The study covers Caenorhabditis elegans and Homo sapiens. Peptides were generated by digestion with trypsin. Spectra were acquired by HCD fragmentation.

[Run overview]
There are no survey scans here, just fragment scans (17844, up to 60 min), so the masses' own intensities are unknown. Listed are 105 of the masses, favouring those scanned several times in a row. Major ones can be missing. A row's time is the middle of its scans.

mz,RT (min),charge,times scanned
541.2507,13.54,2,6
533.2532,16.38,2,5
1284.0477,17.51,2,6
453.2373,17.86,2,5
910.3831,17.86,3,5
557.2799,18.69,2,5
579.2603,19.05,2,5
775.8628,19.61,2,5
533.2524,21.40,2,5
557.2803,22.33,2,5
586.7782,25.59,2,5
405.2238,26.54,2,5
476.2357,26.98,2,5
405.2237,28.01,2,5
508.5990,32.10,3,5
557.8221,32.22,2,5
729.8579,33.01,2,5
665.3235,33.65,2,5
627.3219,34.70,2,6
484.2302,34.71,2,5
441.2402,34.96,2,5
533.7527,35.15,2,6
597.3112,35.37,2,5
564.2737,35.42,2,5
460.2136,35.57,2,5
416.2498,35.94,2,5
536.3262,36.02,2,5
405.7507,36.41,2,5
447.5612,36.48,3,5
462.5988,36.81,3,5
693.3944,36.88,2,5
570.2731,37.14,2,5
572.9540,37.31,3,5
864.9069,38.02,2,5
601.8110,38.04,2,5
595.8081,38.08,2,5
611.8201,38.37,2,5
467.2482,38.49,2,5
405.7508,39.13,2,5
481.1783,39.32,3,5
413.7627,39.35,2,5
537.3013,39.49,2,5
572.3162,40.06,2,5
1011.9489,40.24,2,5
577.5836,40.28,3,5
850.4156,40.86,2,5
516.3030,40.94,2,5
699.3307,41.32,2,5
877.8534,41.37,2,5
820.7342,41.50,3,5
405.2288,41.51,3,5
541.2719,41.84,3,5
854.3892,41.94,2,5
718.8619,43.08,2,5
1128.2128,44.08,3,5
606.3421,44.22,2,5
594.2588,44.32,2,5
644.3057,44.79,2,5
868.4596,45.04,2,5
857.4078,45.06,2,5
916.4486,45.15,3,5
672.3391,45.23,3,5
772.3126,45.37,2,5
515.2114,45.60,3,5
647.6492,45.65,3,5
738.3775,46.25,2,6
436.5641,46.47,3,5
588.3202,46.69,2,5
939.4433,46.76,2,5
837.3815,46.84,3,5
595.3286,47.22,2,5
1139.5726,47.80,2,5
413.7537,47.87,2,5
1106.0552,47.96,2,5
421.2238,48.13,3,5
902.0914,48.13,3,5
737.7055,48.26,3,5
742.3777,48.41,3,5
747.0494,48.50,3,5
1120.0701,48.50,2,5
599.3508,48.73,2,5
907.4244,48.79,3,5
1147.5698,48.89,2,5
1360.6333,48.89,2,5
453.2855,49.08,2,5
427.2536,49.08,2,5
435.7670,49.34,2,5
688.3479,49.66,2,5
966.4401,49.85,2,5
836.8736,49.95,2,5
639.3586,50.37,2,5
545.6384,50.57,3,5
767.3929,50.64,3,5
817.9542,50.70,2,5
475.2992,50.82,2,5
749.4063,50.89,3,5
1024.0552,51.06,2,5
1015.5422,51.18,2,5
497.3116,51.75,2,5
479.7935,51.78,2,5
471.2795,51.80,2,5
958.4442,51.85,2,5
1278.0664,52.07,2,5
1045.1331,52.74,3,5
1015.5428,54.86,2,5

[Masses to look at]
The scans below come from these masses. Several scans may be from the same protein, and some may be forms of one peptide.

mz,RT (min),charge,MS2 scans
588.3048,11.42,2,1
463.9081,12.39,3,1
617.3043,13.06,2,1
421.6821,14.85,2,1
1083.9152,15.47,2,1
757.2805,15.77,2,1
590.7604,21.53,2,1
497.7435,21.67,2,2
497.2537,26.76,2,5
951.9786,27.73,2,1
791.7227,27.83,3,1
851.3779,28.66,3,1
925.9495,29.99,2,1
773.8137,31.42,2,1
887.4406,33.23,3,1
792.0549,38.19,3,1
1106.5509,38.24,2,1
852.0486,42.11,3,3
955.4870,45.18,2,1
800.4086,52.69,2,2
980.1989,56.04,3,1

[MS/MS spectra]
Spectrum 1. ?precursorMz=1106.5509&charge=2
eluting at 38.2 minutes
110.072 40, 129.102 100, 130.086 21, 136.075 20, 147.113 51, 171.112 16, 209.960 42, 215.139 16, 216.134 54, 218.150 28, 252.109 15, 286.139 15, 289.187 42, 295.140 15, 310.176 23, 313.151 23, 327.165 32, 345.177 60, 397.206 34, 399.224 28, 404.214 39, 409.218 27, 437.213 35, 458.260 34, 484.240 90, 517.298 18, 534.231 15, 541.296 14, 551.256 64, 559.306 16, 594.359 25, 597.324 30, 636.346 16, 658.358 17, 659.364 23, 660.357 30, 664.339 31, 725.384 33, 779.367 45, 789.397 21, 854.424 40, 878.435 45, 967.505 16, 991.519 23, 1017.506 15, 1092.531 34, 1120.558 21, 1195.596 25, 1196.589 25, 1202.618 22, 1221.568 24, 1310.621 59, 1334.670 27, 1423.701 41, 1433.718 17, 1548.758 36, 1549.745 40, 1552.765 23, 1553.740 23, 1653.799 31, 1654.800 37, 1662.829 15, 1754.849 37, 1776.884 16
Likeliest peptide: SKELTTEIDNNIEQISSYK
Confidence: 99%
Fragment annotation: 147.113 [y1], 310.176 [y2], 397.206 [y3], 484.240 [y4], 597.324 [y5], 725.384 [y6], 854.424 [y7], 967.505 [y8], 1195.596 [y10], 1310.621 [y11], 1423.701 [y12], 1653.799 [y14], 1754.849 [y15], 216.134 [b2], 345.177 [b3], 458.260 [b4], 559.306 [b5], 660.357 [b6], 789.397 [b7], 1017.506 [b9], 129.102 [y1-H2O], 130.086 [y1-NH3], 327.165 [b3-H2O], 541.296 [b5-H2O], 215.139 [internal LT], 136.075 [immonium Y], 1196.589 [y10 iso1], 1654.800 [y14 iso1]
Probable second peptide in the scan: LGEHNIDVLEGNEQFINAAK (2+, m/z 1106.05): 171.112 [b2], 218.150 [y2], 289.187 [y3], 437.213 [b4], 551.256 [b5], 664.339 [b6], 779.367 [b7], 878.435 [b8], 991.519 [b9], 1120.558 [b10]

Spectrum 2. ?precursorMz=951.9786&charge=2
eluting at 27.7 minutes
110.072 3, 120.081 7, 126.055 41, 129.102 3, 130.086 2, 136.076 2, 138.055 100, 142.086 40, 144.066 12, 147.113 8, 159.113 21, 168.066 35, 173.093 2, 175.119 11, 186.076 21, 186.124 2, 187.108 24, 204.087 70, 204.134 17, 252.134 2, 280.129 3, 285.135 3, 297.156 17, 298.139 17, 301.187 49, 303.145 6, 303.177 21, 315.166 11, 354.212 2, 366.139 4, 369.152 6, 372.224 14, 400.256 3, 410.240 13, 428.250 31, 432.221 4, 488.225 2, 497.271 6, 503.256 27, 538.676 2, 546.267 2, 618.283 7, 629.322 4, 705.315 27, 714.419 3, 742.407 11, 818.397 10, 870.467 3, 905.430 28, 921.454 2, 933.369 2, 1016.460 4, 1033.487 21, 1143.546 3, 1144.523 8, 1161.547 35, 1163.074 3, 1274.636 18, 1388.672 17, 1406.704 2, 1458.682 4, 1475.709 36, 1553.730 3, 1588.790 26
Likeliest peptide: K[Carboxymethyl]QISNLQQSISDAEQR
Confidence: 70%
Fragment annotation: 175.119 [y1], 303.177 [y2], 432.221 [y3], 503.256 [y4], 618.283 [y5], 705.315 [y6], 818.397 [y7], 905.430 [y8], 1033.487 [y9], 1161.547 [y10], 1274.636 [y11], 1388.672 [y12], 1475.709 [y13], 1588.790 [y14], 315.166 [b2], 428.250 [b3], 629.322 [b5], 742.407 [b6], 870.467 [b7], 1016.460 [y9-NH3], 1143.546 [y10-H2O], 1144.523 [y10-NH3], 1458.682 [y13-NH3], 297.156 [b2-H2O], 298.139 [b2-NH3], 410.240 [b3-H2O], 497.271 [b4-H2O], 159.113 [a1], 400.256 [a3]

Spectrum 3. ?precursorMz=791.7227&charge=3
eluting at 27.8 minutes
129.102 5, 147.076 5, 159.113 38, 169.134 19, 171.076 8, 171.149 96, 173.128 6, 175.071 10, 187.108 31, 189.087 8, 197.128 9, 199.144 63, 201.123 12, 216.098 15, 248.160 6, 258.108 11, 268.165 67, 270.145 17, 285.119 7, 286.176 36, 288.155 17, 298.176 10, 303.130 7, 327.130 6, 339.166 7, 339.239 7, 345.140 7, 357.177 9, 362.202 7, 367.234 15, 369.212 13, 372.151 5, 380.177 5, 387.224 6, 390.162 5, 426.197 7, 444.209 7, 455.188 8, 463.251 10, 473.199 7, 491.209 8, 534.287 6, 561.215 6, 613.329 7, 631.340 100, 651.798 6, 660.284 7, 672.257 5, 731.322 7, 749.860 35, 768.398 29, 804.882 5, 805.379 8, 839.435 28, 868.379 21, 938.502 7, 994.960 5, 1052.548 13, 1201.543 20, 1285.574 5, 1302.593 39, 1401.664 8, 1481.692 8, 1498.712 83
Likeliest peptide: VVSVTSSSQPVTC[Methylthio]NVAHPATNTK
Confidence: 99%
Fragment annotation: 248.160 [y2], 362.202 [y3], 463.251 [y4], 534.287 [y5], 631.340 [y6], 768.398 [y7], 839.435 [y8], 938.502 [y9], 1052.548 [y10], 1201.543 [y11], 1302.593 [y12], 651.798 [y12++], 1401.664 [y13], 1498.712 [y14], 749.860 [y14++], 994.960 [y19++], 199.144 [b2], 286.176 [b3], 129.102 [y1-H2O], 613.329 [y6-H2O], 1285.574 [y12-NH3], 1481.692 [y14-NH3], 804.882 [y15-H2O++], 805.379 [y15-NH3++], 268.165 [b3-H2O], 367.234 [b4-H2O], 171.149 [a2], 147.076 [internal SS-CO], 159.113 [internal VS-CO], 169.134 [internal PV-CO], 171.076 [internal TS-H2O], 173.128 [internal VT-CO], 175.071 [internal SS], 187.108 [internal VS], 189.087 [internal TS], 197.128 [internal PV], 201.123 [internal VT], 216.098 [internal SQ], 270.145 [internal PAT], 285.119 [internal SSQ-H2O], 288.155 [internal SVT], 298.176 [internal PVT], 303.130 [internal SSQ], 387.224 [internal VSVT], 390.162 [internal SSSQ], 561.215 [internal PVTC[Methylthio]N], 660.284 [internal PVTC[Methylthio]NV]

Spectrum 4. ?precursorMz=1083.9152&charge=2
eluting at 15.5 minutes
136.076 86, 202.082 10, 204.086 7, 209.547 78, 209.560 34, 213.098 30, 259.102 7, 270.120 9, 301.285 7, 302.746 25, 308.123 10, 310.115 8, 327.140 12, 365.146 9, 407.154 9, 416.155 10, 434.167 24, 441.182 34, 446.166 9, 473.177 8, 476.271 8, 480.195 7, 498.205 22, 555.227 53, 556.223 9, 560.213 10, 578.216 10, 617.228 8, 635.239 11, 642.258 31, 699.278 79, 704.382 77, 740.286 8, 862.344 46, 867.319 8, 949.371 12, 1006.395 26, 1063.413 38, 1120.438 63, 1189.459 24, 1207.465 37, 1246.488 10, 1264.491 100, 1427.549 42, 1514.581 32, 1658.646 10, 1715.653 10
Likeliest peptide: GSYGSGGSSYGSGGGSYGSGGGGGGHG
Confidence: 99%
Fragment annotation: 213.098 [y2], 270.120 [y3], 327.140 [y4], 441.182 [y6], 498.205 [y7], 555.227 [y8], 642.258 [y9], 699.278 [y10], 862.344 [y11], 949.371 [y12], 1006.395 [y13], 1063.413 [y14], 1120.438 [y15], 1207.465 [y16], 1264.491 [y17], 1427.549 [y18], 1514.581 [y19], 1658.646 [y21], 1715.653 [y22], 308.123 [b3], 365.146 [b4], 740.286 [b9], 1189.459 [y16-H2O], 1246.488 [y17-H2O], 434.167 [b5-H2O], 635.239 [b8-H2O], 202.082 [internal GSG], 259.102 [internal GSGG], 136.076 [immonium Y]

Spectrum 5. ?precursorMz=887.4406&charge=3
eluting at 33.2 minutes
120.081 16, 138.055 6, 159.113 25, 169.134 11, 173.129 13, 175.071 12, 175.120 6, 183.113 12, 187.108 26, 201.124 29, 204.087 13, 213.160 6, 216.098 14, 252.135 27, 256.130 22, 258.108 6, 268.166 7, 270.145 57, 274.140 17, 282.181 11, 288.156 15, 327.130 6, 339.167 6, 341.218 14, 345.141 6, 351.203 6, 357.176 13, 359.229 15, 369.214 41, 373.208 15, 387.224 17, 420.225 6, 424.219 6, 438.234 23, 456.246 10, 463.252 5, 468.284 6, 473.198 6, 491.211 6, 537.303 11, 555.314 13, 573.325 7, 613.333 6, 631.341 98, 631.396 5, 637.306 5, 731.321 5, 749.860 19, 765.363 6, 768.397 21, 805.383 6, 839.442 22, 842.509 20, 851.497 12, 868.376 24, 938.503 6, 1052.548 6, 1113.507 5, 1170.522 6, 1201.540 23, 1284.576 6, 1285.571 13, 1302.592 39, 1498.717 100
Against scan 3, the neutral mass is about 287.15 Da heavier. Shared peaks include that scan's y7, y8, y9, y10, y11, y12, y14 and y14++. Shifted by that mass: that scan's b3 to 573.325 (b6 here).
Likeliest peptide: LSSVVSVTSSSQPVTC[Methylthio]NVAHPATNTK
Confidence: 99%
Fragment annotation: 463.252 [y4], 631.341 [y6], 768.397 [y7], 839.442 [y8], 420.225 [y8++], 938.503 [y9], 1052.548 [y10], 1201.540 [y11], 1302.592 [y12], 1498.717 [y14], 749.860 [y14++], 201.124 [b2], 288.156 [b3], 387.224 [b4], 573.325 [b6], 613.333 [y6-H2O], 1284.576 [y12-H2O], 1285.571 [y12-NH3], 805.383 [y15-NH3++], 183.113 [b2-H2O], 270.145 [b3-H2O], 369.214 [b4-H2O], 468.284 [b5-H2O], 555.314 [b6-H2O], 173.129 [a2], 359.229 [a4], 159.113 [internal SV-CO], 175.071 [internal SS], 187.108 [internal SV], 216.098 [internal SQ], 256.130 [internal SSV-H2O], 274.140 [internal SSV], 373.208 [internal SSVV]

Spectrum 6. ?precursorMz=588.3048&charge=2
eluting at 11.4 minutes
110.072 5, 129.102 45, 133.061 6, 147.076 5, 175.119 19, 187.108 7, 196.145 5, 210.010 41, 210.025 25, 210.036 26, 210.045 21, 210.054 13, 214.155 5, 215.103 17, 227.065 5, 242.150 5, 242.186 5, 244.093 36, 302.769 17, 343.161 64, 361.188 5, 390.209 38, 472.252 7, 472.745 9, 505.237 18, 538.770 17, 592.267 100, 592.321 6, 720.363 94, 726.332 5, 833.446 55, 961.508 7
Likeliest peptide: VDQLKSDQSR
Confidence: 99%
Fragment annotation: 175.119 [y1], 390.209 [y3], 505.237 [y4], 592.267 [y5], 720.363 [y6], 833.446 [y7], 961.508 [y8], 538.770 [y9++], 215.103 [b2], 343.161 [b3], 472.252 [y8-H2O++], 472.745 [y8-NH3++], 187.108 [a2], 214.155 [internal QL-CO], 242.150 [internal QL], 242.186 [internal LK], 244.093 [internal DQ]

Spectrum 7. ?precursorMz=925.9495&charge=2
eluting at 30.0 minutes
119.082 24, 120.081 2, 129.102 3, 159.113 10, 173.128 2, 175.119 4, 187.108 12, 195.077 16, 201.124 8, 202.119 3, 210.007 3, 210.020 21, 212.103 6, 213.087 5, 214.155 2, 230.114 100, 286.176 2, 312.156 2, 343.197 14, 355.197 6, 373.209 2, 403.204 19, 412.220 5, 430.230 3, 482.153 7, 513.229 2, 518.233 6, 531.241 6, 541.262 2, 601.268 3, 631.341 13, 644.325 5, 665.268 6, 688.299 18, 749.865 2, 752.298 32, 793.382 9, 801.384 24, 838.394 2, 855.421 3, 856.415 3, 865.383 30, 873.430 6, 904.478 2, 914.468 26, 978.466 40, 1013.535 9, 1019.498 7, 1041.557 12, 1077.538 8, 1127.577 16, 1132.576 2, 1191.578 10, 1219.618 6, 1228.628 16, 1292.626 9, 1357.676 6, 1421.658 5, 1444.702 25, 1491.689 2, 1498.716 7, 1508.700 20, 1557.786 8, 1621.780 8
Likeliest peptide: TQISETNVILSM[Oxidation]DNNR
Confidence: 99%
Fragment annotation: 175.119 [y1], 403.204 [y3], 518.233 [y4], 665.268 [y5], 752.298 [y6], 865.383 [y7], 978.466 [y8], 1077.538 [y9], 1191.578 [y10], 1292.626 [y11], 1421.658 [y12], 1508.700 [y13], 1621.780 [y14], 230.114 [b2], 343.197 [b3], 430.230 [b4], 873.430 [b8], 601.268 [y5-CH4SO], 688.299 [y6-CH4SO], 801.384 [y7-CH4SO], 914.468 [y8-CH4SO], 1013.535 [y9-CH4SO], 1127.577 [y10-CH4SO], 1228.628 [y11-CH4SO], 1357.676 [y12-CH4SO], 1444.702 [y13-CH4SO], 1557.786 [y14-CH4SO], 212.103 [b2-H2O], 213.087 [b2-NH3], 412.220 [b4-H2O], 541.262 [b5-H2O], 855.421 [b8-H2O], 202.119 [a2], 173.128 [internal IS-CO], 201.124 [internal IS]

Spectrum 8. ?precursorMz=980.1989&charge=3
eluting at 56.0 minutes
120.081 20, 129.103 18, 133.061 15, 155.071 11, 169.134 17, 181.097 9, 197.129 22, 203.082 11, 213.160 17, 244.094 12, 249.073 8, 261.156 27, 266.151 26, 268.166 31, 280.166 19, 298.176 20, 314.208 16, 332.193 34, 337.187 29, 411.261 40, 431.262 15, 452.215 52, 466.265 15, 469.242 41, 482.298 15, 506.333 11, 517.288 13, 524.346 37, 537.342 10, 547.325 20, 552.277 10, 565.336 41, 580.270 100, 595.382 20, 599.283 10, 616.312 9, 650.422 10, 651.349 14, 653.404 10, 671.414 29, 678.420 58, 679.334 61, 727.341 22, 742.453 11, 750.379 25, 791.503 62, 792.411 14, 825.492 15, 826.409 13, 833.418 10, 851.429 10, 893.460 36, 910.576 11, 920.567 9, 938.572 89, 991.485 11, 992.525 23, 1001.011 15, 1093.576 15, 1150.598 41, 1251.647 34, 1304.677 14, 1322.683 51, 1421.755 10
Likeliest peptide: PVAPTVLIFPPAADQVATGTVTIVC[Methylthio]VANK
Confidence: 99%
Fragment annotation: 261.156 [y2], 332.193 [y3], 431.262 [y4], 679.334 [y6], 792.411 [y7], 893.460 [y8], 992.525 [y9], 1093.576 [y10], 1150.598 [y11], 1251.647 [y12], 1322.683 [y13], 1421.755 [y14], 1001.011 [y20++], 197.129 [b2], 268.166 [b3], 466.265 [b5], 565.336 [b6], 678.420 [b7], 791.503 [b8], 938.572 [b9], 129.103 [y1-H2O], 1304.677 [y13-H2O], 547.325 [b6-H2O], 920.567 [b9-H2O], 169.134 [a2], 537.342 [a6], 650.422 [a7], 910.576 [a9], 213.160 [internal VL], 244.094 [internal DQ], 249.073 [internal VC[Methylthio]], 266.151 [internal PPA], 280.166 [internal PTV-H2O], 298.176 [internal PTV], 314.208 [internal TVL], 337.187 [internal PPAA], 411.261 [internal PTVL], 452.215 [internal PPAAD], 524.346 [internal PTVLI], 580.270 [internal PPAADQ], 671.414 [internal PTVLIF], 120.081 [immonium F]

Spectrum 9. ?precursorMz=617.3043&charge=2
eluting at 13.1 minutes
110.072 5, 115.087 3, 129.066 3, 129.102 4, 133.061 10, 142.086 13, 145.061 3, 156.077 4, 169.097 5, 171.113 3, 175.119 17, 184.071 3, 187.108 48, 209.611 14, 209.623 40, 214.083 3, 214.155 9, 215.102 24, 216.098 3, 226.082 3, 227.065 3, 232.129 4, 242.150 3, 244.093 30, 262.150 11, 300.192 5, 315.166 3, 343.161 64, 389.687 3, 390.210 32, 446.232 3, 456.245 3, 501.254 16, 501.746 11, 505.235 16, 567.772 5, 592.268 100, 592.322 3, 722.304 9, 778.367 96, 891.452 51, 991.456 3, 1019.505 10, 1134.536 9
Against scan 6, the neutral mass is about 58.00 Da heavier. Recurring here: scan 6's b2, b3, y1, y3, y4 and y5. Shifted by that mass, divided by the ion's charge: that scan's y6 to 778.367, y7 to 891.452, y8 to 1019.505, y9++ to 567.772.
Likeliest peptide: VDQLK[Carboxymethyl]SDQSR
Confidence: 75%
Fragment annotation: 175.119 [y1], 262.150 [y2], 390.210 [y3], 505.235 [y4], 592.268 [y5], 778.367 [y6], 389.687 [y6++], 891.452 [y7], 446.232 [y7++], 1019.505 [y8], 1134.536 [y9], 567.772 [y9++], 215.102 [b2], 343.161 [b3], 456.245 [b4], 501.254 [y8-H2O++], 501.746 [y8-NH3++], 187.108 [a2], 315.166 [a3], 214.155 [internal QL-CO], 216.098 [internal QS], 242.150 [internal QL], 244.093 [internal DQ], 300.192 [internal LK[Carboxymethyl]]

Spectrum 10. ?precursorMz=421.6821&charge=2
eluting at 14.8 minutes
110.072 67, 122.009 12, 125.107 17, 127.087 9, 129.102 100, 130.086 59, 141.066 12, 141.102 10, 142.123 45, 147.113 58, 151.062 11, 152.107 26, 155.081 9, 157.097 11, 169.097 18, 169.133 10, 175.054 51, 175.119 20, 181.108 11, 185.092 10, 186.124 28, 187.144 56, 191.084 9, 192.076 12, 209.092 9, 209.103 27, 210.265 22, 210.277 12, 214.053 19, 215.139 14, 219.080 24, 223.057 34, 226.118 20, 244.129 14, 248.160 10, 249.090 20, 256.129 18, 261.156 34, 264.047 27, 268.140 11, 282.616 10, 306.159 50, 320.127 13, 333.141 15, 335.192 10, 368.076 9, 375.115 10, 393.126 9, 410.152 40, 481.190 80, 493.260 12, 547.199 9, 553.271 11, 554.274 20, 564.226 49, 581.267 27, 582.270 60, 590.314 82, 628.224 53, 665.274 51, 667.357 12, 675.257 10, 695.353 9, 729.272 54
Likeliest peptide: LTM[Oxidation]AC[Methylthio]NK
Confidence: 99%
Fragment annotation: 147.113 [y1], 261.156 [y2], 410.152 [y3], 481.190 [y4], 628.224 [y5], 729.272 [y6], 215.139 [b2], 129.102 [y1-H2O], 130.086 [y1-NH3], 244.129 [y2-NH3], 393.126 [y3-NH3], 564.226 [y5-CH4SO], 665.274 [y6-CH4SO], 187.144 [a2], 320.127 [internal TM[Oxidation]A], 368.076 [internal M[Oxidation]AC[Methylthio]]

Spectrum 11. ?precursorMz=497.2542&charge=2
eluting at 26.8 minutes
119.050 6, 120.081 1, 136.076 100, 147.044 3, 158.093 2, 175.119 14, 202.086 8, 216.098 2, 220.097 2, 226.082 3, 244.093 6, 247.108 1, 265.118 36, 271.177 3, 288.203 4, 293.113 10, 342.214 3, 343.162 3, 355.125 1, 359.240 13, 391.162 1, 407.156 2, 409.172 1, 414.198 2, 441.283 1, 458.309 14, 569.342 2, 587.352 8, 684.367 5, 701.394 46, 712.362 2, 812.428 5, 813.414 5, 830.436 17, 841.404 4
Likeliest peptide: YENEVALR
Confidence: 99%
Fragment annotation: 175.119 [y1], 288.203 [y2], 359.240 [y3], 458.309 [y4], 587.352 [y5], 701.394 [y6], 830.436 [y7], 293.113 [b2], 407.156 [b3], 158.093 [y1-NH3], 271.177 [y2-NH3], 342.214 [y3-NH3], 441.283 [y4-NH3], 569.342 [y5-H2O], 684.367 [y6-NH3], 812.428 [y7-H2O], 813.414 [y7-NH3], 265.118 [a2], 216.098 [internal EN-CO], 226.082 [internal EN-H2O], 244.093 [internal EN], 343.162 [internal NEV], 414.198 [internal NEVA], 136.076 [immonium Y]

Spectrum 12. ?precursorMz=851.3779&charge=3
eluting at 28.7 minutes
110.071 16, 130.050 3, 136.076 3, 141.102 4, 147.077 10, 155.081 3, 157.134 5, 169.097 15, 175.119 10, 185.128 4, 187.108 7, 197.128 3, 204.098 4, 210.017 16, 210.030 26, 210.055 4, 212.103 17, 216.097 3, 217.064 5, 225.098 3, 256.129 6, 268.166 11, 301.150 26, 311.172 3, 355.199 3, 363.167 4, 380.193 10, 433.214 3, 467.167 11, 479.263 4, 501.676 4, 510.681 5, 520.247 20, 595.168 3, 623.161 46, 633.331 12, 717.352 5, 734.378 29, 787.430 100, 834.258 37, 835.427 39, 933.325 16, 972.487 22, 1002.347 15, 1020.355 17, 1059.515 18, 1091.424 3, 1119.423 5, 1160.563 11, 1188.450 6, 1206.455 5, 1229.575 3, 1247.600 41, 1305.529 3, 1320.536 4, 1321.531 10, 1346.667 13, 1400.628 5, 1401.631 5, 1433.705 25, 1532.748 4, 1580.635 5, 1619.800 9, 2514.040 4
Likeliest peptide: M[Oxidation]S[Dehydrated]GEC[Methylthio]APNVSVSVSTSHTTISGGGSR
Confidence: 65%
Close rivals: M[Oxidation]SGE[Dehydrated]C[Methylthio]APNVSVSVSTSHTTISGGGSR (25%)
Fragment annotation under the best match: 175.119 [y1], 433.214 [y5], 520.247 [y6], 633.331 [y7], 734.378 [y8], 835.427 [y9], 972.487 [y10], 1059.515 [y11], 1160.563 [y12], 1247.600 [y13], 1346.667 [y14], 1433.705 [y15], 717.352 [y15++], 1619.800 [y17], 217.064 [b2], 623.161 [b6], 834.258 [b8], 933.325 [b9], 1020.355 [b10], 1119.423 [b11], 1206.455 [b12], 1305.529 [b13], 1580.635 [b16], 1229.575 [y13-H2O], 1002.347 [b10-H2O], 1188.450 [b12-H2O], 595.168 [a6], 1091.424 [a11], 141.102 [internal AP-CO], 169.097 [internal AP], 187.108 [internal VS], 212.103 [internal PN], 225.098 [internal SH], 301.150 [internal NVS], 311.172 [internal PNV], 110.071 [immonium H]

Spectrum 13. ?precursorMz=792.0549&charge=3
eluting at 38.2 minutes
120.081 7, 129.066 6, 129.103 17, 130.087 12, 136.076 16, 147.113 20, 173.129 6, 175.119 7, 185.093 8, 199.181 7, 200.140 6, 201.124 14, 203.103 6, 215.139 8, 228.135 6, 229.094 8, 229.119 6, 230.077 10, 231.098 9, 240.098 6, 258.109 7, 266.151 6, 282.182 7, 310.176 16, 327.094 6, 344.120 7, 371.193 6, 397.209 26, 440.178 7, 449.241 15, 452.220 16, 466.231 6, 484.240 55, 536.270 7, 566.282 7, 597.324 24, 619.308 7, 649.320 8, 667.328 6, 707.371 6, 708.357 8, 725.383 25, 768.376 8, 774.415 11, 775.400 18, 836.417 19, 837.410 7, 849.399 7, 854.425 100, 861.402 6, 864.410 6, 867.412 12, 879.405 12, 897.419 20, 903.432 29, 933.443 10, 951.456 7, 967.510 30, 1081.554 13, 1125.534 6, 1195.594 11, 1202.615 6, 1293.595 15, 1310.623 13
Against scan 1, the neutral mass is about 162.06 Da heavier. The peaks in common include that scan's y3, y4, y5, y6, y7, y8, y10 and y11. Shifted by that mass: that scan's b7 to 951.456.
Likeliest peptide: SK[Hex]ELTTEIDNNIEQISSYK
Confidence: 90%
Fragment annotation: 147.113 [y1], 310.176 [y2], 397.209 [y3], 484.240 [y4], 597.324 [y5], 725.383 [y6], 854.425 [y7], 967.510 [y8], 1081.554 [y9], 1195.594 [y10], 1310.623 [y11], 951.456 [b7], 1293.595 [b10], 129.103 [y1-H2O], 130.087 [y1-NH3], 466.231 [y4-H2O], 707.371 [y6-H2O], 708.357 [y6-NH3], 836.417 [y7-H2O], 933.443 [b7-H2O], 173.129 [internal IS-CO], 185.093 [internal TT-H2O], 200.140 [internal NI-CO], 201.124 [internal IS], 203.103 [internal TT], 215.139 [internal LT], 228.135 [internal NI], 229.094 [internal NN], 229.119 [internal ID], 230.077 [internal DN], 231.098 [internal TE], 240.098 [internal EQ-H2O], 258.109 [internal EQ], 344.120 [internal DNN], 371.193 [internal IEQ], 136.076 [immonium Y]

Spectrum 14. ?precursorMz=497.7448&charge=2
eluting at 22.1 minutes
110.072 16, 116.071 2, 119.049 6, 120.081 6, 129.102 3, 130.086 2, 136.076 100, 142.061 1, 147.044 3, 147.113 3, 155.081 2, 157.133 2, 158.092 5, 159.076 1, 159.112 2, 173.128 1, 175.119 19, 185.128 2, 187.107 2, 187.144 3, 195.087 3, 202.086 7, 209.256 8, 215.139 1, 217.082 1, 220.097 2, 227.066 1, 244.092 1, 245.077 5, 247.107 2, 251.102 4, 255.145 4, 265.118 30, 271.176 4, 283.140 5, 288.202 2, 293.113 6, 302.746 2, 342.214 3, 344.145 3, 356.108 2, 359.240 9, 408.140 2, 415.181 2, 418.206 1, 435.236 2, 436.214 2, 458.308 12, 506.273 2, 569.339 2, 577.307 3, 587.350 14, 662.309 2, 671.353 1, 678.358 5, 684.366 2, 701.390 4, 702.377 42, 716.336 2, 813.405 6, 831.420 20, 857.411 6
Compared with scan 11, this peptide measures about 0.98 Da heavier. Shared peaks include that scan's b2, y1, y2, y3, y4 and y5. Shifted by that mass: scan 11's b3 to 408.140, y6 to 702.377, y7 to 831.420.
Likeliest peptide: YEN[Deamidated]EVALR
Confidence: 99%
Fragment annotation: 175.119 [y1], 288.202 [y2], 359.240 [y3], 458.308 [y4], 587.350 [y5], 702.377 [y6], 831.420 [y7], 293.113 [b2], 408.140 [b3], 158.092 [y1-NH3], 271.176 [y2-NH3], 342.214 [y3-NH3], 569.339 [y5-H2O], 684.366 [y6-H2O], 813.405 [y7-H2O], 265.118 [a2], 157.133 [internal AL-CO], 185.128 [internal AL], 217.082 [internal EN[Deamidated]-CO], 227.066 [internal EN[Deamidated]-H2O], 245.077 [internal EN[Deamidated]], 344.145 [internal N[Deamidated]EV], 415.181 [internal N[Deamidated]EVA], 136.076 [immonium Y]

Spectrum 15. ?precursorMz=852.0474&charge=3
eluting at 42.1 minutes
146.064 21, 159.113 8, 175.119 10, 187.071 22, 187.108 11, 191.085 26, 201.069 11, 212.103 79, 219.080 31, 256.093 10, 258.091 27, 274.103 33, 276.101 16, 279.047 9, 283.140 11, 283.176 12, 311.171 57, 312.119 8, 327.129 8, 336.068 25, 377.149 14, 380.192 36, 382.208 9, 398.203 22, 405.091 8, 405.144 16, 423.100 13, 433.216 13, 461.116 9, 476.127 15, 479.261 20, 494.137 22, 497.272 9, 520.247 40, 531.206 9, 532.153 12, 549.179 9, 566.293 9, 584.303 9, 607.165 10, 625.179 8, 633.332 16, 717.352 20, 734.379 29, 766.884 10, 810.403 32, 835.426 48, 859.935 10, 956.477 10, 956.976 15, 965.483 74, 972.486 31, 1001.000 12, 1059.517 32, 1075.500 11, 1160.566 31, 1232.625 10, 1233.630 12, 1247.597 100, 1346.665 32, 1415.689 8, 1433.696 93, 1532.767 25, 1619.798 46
Likeliest peptide: MSGEC[Methylthio]APNVSVSVSTSHTTISGGGSR
Confidence: 99%
Fragment annotation: 175.119 [y1], 433.216 [y5], 520.247 [y6], 633.332 [y7], 734.379 [y8], 835.426 [y9], 972.486 [y10], 1059.517 [y11], 1160.566 [y12], 1247.597 [y13], 1346.665 [y14], 1433.696 [y15], 717.352 [y15++], 1532.767 [y16], 766.884 [y16++], 1619.798 [y17], 810.403 [y17++], 859.935 [y18++], 965.483 [y20++], 1001.000 [y21++], 1075.500 [y22++], 219.080 [b2], 276.101 [b3], 405.144 [b4], 625.179 [b6], 1415.689 [y15-H2O], 956.477 [y20-H2O++], 956.976 [y20-NH3++], 201.069 [b2-H2O], 258.091 [b3-H2O], 607.165 [b6-H2O], 191.085 [a2], 377.149 [a4], 159.113 [internal VS-CO], 187.071 [internal GE], 187.108 [internal VS], 212.103 [internal PN], 256.093 [internal SGE-H2O], 274.103 [internal SGE], 279.047 [internal EC[Methylthio]], 283.140 [internal APN], 311.171 [internal PNV], 336.068 [internal GEC[Methylthio]], 382.208 [internal APNV], 398.203 [internal PNVS], 423.100 [internal SGEC[Methylthio]], 497.272 [internal PNVSV], 584.303 [internal PNVSVS]

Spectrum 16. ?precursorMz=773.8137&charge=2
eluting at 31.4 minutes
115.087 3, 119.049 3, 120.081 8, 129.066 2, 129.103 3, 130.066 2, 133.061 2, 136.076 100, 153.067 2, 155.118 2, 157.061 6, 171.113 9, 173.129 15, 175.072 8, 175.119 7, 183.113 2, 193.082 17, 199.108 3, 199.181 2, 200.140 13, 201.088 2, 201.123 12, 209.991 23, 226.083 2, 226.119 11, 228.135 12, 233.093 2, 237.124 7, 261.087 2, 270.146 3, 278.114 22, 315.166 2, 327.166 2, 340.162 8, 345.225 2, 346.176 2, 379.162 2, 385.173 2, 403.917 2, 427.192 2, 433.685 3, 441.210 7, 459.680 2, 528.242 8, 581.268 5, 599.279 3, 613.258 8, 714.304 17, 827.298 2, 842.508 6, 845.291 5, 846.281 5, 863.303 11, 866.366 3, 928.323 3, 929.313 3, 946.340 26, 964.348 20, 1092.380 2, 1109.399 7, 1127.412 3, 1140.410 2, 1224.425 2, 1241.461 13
Likeliest peptide: TPQNSADC[Methylthio]TYNLSS
Confidence: 99%
Fragment annotation: 193.082 [y2], 199.108 [b2], 327.166 [b3], 441.210 [b4], 528.242 [b5], 599.279 [b6], 714.304 [b7], 863.303 [b8], 964.348 [b9], 1127.412 [b10], 1241.461 [b11], 175.072 [y2-H2O], 581.268 [b6-H2O], 845.291 [b8-H2O], 846.281 [b8-NH3], 946.340 [b9-H2O], 1109.399 [b10-H2O], 1224.425 [b11-NH3], 171.113 [a2], 173.129 [internal LS-CO], 183.113 [internal LS-H2O], 200.140 [internal NL-CO], 201.123 [internal LS], 226.119 [internal PQ], 228.135 [internal NL], 278.114 [internal YN], 315.166 [internal NLS], 340.162 [internal PQN], 379.162 [internal TYN], 427.192 [internal PQNS], 613.258 [internal PQNSAD], 136.076 [immonium Y]

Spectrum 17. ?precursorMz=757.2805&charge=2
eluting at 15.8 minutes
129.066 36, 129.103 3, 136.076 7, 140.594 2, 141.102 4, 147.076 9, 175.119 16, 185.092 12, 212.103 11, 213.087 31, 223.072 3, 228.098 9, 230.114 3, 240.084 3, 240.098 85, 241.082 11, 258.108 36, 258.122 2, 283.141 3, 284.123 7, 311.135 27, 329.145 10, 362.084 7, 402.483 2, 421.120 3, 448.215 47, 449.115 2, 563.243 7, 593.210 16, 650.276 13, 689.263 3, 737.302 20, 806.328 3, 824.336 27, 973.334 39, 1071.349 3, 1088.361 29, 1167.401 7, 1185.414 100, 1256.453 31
Likeliest peptide: EQAPDC[Methylthio]SSSDGSER
Confidence: 99%
Fragment annotation: 175.119 [y1], 448.215 [y4], 563.243 [y5], 650.276 [y6], 737.302 [y7], 824.336 [y8], 973.334 [y9], 1088.361 [y10], 1185.414 [y11], 593.210 [y11++], 1256.453 [y12], 258.108 [b2], 329.145 [b3], 806.328 [y8-H2O], 1167.401 [y11-H2O], 240.098 [b2-H2O], 241.082 [b2-NH3], 311.135 [b3-H2O], 230.114 [a2], 185.092 [internal PD-CO], 213.087 [internal PD], 284.123 [internal APD], 362.084 [internal PDC[Methylthio]], 449.115 [internal PDC[Methylthio]S]

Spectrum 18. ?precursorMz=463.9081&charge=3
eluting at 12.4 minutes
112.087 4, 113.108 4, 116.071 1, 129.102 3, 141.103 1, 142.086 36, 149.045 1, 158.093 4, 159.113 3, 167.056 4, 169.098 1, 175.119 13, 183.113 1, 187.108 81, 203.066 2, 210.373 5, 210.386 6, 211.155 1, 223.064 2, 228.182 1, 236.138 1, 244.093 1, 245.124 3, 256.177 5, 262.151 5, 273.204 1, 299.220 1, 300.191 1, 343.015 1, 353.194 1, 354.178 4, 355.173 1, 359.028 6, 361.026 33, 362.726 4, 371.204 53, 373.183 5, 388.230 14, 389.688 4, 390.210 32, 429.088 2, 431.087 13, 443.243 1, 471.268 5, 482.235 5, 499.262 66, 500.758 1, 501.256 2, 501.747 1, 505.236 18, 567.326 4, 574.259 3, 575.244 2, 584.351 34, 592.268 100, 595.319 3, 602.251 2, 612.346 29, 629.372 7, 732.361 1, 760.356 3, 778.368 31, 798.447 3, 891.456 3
Compared with scan 6, the neutral mass is about 214.11 Da heavier. Recurring here: that scan's y1, y3, y4 and y5.
Likeliest peptide: RVDQLK[Carboxymethyl]SDQSR
Confidence: 75%
Fragment annotation: 175.119 [y1], 262.151 [y2], 390.210 [y3], 505.236 [y4], 592.268 [y5], 778.368 [y6], 389.688 [y6++], 891.456 [y7], 256.177 [b2], 371.204 [b3], 499.262 [b4], 612.346 [b5], 798.447 [b6], 443.243 [b7++], 500.758 [b8++], 158.093 [y1-NH3], 245.124 [y2-NH3], 373.183 [y3-NH3], 574.259 [y5-H2O], 575.244 [y5-NH3], 760.356 [y6-H2O], 501.256 [y8-H2O++], 501.747 [y8-NH3++], 353.194 [b3-H2O], 354.178 [b3-NH3], 482.235 [b4-NH3], 595.319 [b5-NH3], 228.182 [a2], 471.268 [a4], 584.351 [a5], 203.066 [internal SD], 244.093 [internal DQ], 300.191 [internal LK[Carboxymethyl]], 112.087 [immonium R-NH3]

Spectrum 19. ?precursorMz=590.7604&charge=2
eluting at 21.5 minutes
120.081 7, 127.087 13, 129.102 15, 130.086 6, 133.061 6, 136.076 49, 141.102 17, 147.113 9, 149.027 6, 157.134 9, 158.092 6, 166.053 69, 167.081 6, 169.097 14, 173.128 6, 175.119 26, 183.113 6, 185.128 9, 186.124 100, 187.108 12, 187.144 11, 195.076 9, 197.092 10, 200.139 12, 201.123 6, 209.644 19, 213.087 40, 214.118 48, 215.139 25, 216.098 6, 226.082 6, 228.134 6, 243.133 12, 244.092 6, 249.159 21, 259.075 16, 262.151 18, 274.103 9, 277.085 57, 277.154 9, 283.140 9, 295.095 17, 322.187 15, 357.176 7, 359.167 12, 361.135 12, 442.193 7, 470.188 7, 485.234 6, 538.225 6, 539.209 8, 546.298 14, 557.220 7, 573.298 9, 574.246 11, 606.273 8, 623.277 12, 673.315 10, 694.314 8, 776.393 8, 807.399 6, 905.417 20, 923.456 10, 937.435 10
Likeliest peptide: NVSTGDVNVEM[Oxidation]
Confidence: 99%
Fragment annotation: 166.053 [y1], 295.095 [y2], 214.118 [b2], 574.246 [b6], 673.315 [b7], 277.085 [y2-H2O], 197.092 [b2-NH3], 283.140 [b3-H2O], 442.193 [b5-NH3], 557.220 [b6-NH3], 186.124 [a2], 274.103 [internal TGD], 361.135 [internal STGD]

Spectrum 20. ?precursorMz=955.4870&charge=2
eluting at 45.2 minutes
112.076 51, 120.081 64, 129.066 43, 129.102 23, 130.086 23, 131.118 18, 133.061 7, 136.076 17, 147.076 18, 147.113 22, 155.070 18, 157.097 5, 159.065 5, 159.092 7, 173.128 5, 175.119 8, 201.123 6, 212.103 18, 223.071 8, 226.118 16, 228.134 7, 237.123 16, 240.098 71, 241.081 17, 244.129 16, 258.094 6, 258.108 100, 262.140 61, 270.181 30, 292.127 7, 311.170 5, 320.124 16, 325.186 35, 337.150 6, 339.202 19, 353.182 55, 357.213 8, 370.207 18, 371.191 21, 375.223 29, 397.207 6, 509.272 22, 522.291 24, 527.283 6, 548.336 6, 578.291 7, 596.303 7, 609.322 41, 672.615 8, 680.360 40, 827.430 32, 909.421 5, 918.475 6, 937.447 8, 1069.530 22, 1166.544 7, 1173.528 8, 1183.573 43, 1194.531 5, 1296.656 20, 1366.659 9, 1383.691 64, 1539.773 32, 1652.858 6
Likeliest peptide: EQIK[Formyl]SLNNQFASFIDK
Confidence: 90%
Fragment annotation: 147.113 [y1], 262.140 [y2], 375.223 [y3], 522.291 [y4], 609.322 [y5], 680.360 [y6], 827.430 [y7], 1069.530 [y9], 1183.573 [y10], 1296.656 [y11], 1383.691 [y12], 1539.773 [y13], 1652.858 [y14], 258.108 [b2], 371.191 [b3], 527.283 [b4], 129.102 [y1-H2O], 130.086 [y1-NH3], 244.129 [y2-H2O], 357.213 [y3-H2O], 1166.544 [y10-NH3], 1366.659 [y12-NH3], 240.098 [b2-H2O], 241.081 [b2-NH3], 353.182 [b3-H2O], 509.272 [b4-H2O], 596.303 [b5-H2O], 173.128 [internal SL-CO], 201.123 [internal SL], 228.134 [internal LN], 270.181 [internal IK[Formyl]], 120.081 [immonium F]

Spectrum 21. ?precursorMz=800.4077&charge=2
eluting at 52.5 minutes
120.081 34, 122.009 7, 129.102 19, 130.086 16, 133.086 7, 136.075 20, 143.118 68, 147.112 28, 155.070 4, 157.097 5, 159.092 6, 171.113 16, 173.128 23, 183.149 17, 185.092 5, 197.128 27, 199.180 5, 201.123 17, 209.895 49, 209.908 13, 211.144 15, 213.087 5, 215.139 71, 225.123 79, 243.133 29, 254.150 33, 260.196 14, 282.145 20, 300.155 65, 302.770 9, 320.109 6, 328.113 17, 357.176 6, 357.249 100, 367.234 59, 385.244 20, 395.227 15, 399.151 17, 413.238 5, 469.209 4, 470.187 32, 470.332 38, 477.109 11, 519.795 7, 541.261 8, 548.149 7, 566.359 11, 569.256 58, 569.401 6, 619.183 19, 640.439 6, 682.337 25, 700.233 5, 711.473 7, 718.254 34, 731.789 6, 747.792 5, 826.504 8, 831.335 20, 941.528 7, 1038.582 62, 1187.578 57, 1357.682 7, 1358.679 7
Likeliest peptide: ELGIC[Methylthio]PDDAAVIPIK
Confidence: 99%
Fragment annotation: 147.112 [y1], 260.196 [y2], 357.249 [y3], 470.332 [y4], 569.401 [y5], 640.439 [y6], 711.473 [y7], 826.504 [y8], 941.528 [y9], 1038.582 [y10], 519.795 [y10++], 1187.578 [y11], 1357.682 [y13], 243.133 [b2], 300.155 [b3], 413.238 [b4], 129.102 [y1-H2O], 130.086 [y1-NH3], 225.123 [b2-H2O], 282.145 [b3-H2O], 395.227 [b4-H2O], 215.139 [a2], 385.244 [a4], 143.118 [internal LG-CO], 171.113 [internal LG], 183.149 [internal IP-CO], 185.092 [internal PD-CO], 211.144 [internal IP], 213.087 [internal PD], 320.109 [internal GIC[Methylthio]], 328.113 [internal PDD], 357.176 [internal DAAV], 399.151 [internal PDDA], 470.187 [internal PDDAA], 477.109 [internal C[Methylthio]PDD], 569.256 [internal PDDAAV], 1358.679 [y13 iso1]

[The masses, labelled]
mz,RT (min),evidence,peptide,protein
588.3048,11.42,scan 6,VDQLKSDQSR,"KRT1 (or a close relative), a contaminant"
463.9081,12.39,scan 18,RVDQLK[Carboxymethyl]SDQSR (uncertain),"KRT1 (or a close relative), a contaminant, if the peptide is right"
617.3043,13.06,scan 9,VDQLK[Carboxymethyl]SDQSR (uncertain),"KRT1 (or a close relative), a contaminant, if the peptide is right"
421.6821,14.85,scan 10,LTM[Oxidation]AC[Methylthio]NK,"FLG2, a contaminant"
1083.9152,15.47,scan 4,GSYGSGGSSYGSGGGSYGSGGGGGGHG,"KRT1 (or a close relative), a contaminant"
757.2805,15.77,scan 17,EQAPDC[Methylthio]SSSDGSER,NEDD9
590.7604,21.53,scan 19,NVSTGDVNVEM[Oxidation],"KRT10 (or a close relative), a contaminant"
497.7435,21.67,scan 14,YEN[Deamidated]EVALR,"KRT10 (or a close relative), a contaminant"
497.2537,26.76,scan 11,YENEVALR,"KRT10 (or a close relative), a contaminant"
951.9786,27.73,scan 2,K[Carboxymethyl]QISNLQQSISDAEQR (uncertain),"KRT1 (or a close relative), a contaminant, if the peptide is right"
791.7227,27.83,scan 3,VVSVTSSSQPVTC[Methylthio]NVAHPATNTK,-
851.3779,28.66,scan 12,M[Oxidation]S[Dehydrated]GEC[Methylthio]APNVSVSVSTSHTTISGGGSR (site uncertain),"KRT1 (or a close relative), a contaminant"
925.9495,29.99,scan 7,TQISETNVILSM[Oxidation]DNNR,"KRT1 (or a close relative), a contaminant"
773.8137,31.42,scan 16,TPQNSADC[Methylthio]TYNLSS,-
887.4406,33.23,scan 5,LSSVVSVTSSSQPVTC[Methylthio]NVAHPATNTK,-
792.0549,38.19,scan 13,SK[Hex]ELTTEIDNNIEQISSYK,"KRT10 (or a close relative), a contaminant"
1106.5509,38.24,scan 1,SKELTTEIDNNIEQISSYK,"KRT10 (or a close relative), a contaminant"
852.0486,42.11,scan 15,MSGEC[Methylthio]APNVSVSVSTSHTTISGGGSR,"KRT1 (or a close relative), a contaminant"
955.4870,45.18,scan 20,EQIK[Formyl]SLNNQFASFIDK,"KRT1 (or a close relative), a contaminant"
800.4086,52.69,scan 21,ELGIC[Methylthio]PDDAAVIPIK,PIP
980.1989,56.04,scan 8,PVAPTVLIFPPAADQVATGTVTIVC[Methylthio]VANK,-

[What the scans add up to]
- Scans 1, 11, 13, 14 and 19: 3 peptides of Keratin, type I cytoskeletal 10 (KRT10, P13645), a common contaminant. These scans cover residues 238-245, 296-306 and 344-362 of its 584 residues.
- Scans 4, 6, 7, 12, 15 and 20: 5 peptides of Keratin, type II cytoskeletal 1 (KRT1, P04264), a common contaminant. These scans cover residues 182-197, 242-251, 328-343, 493-518 and 550-576 of its 644 residues. Scans 2, 9 and 18 may belong here too.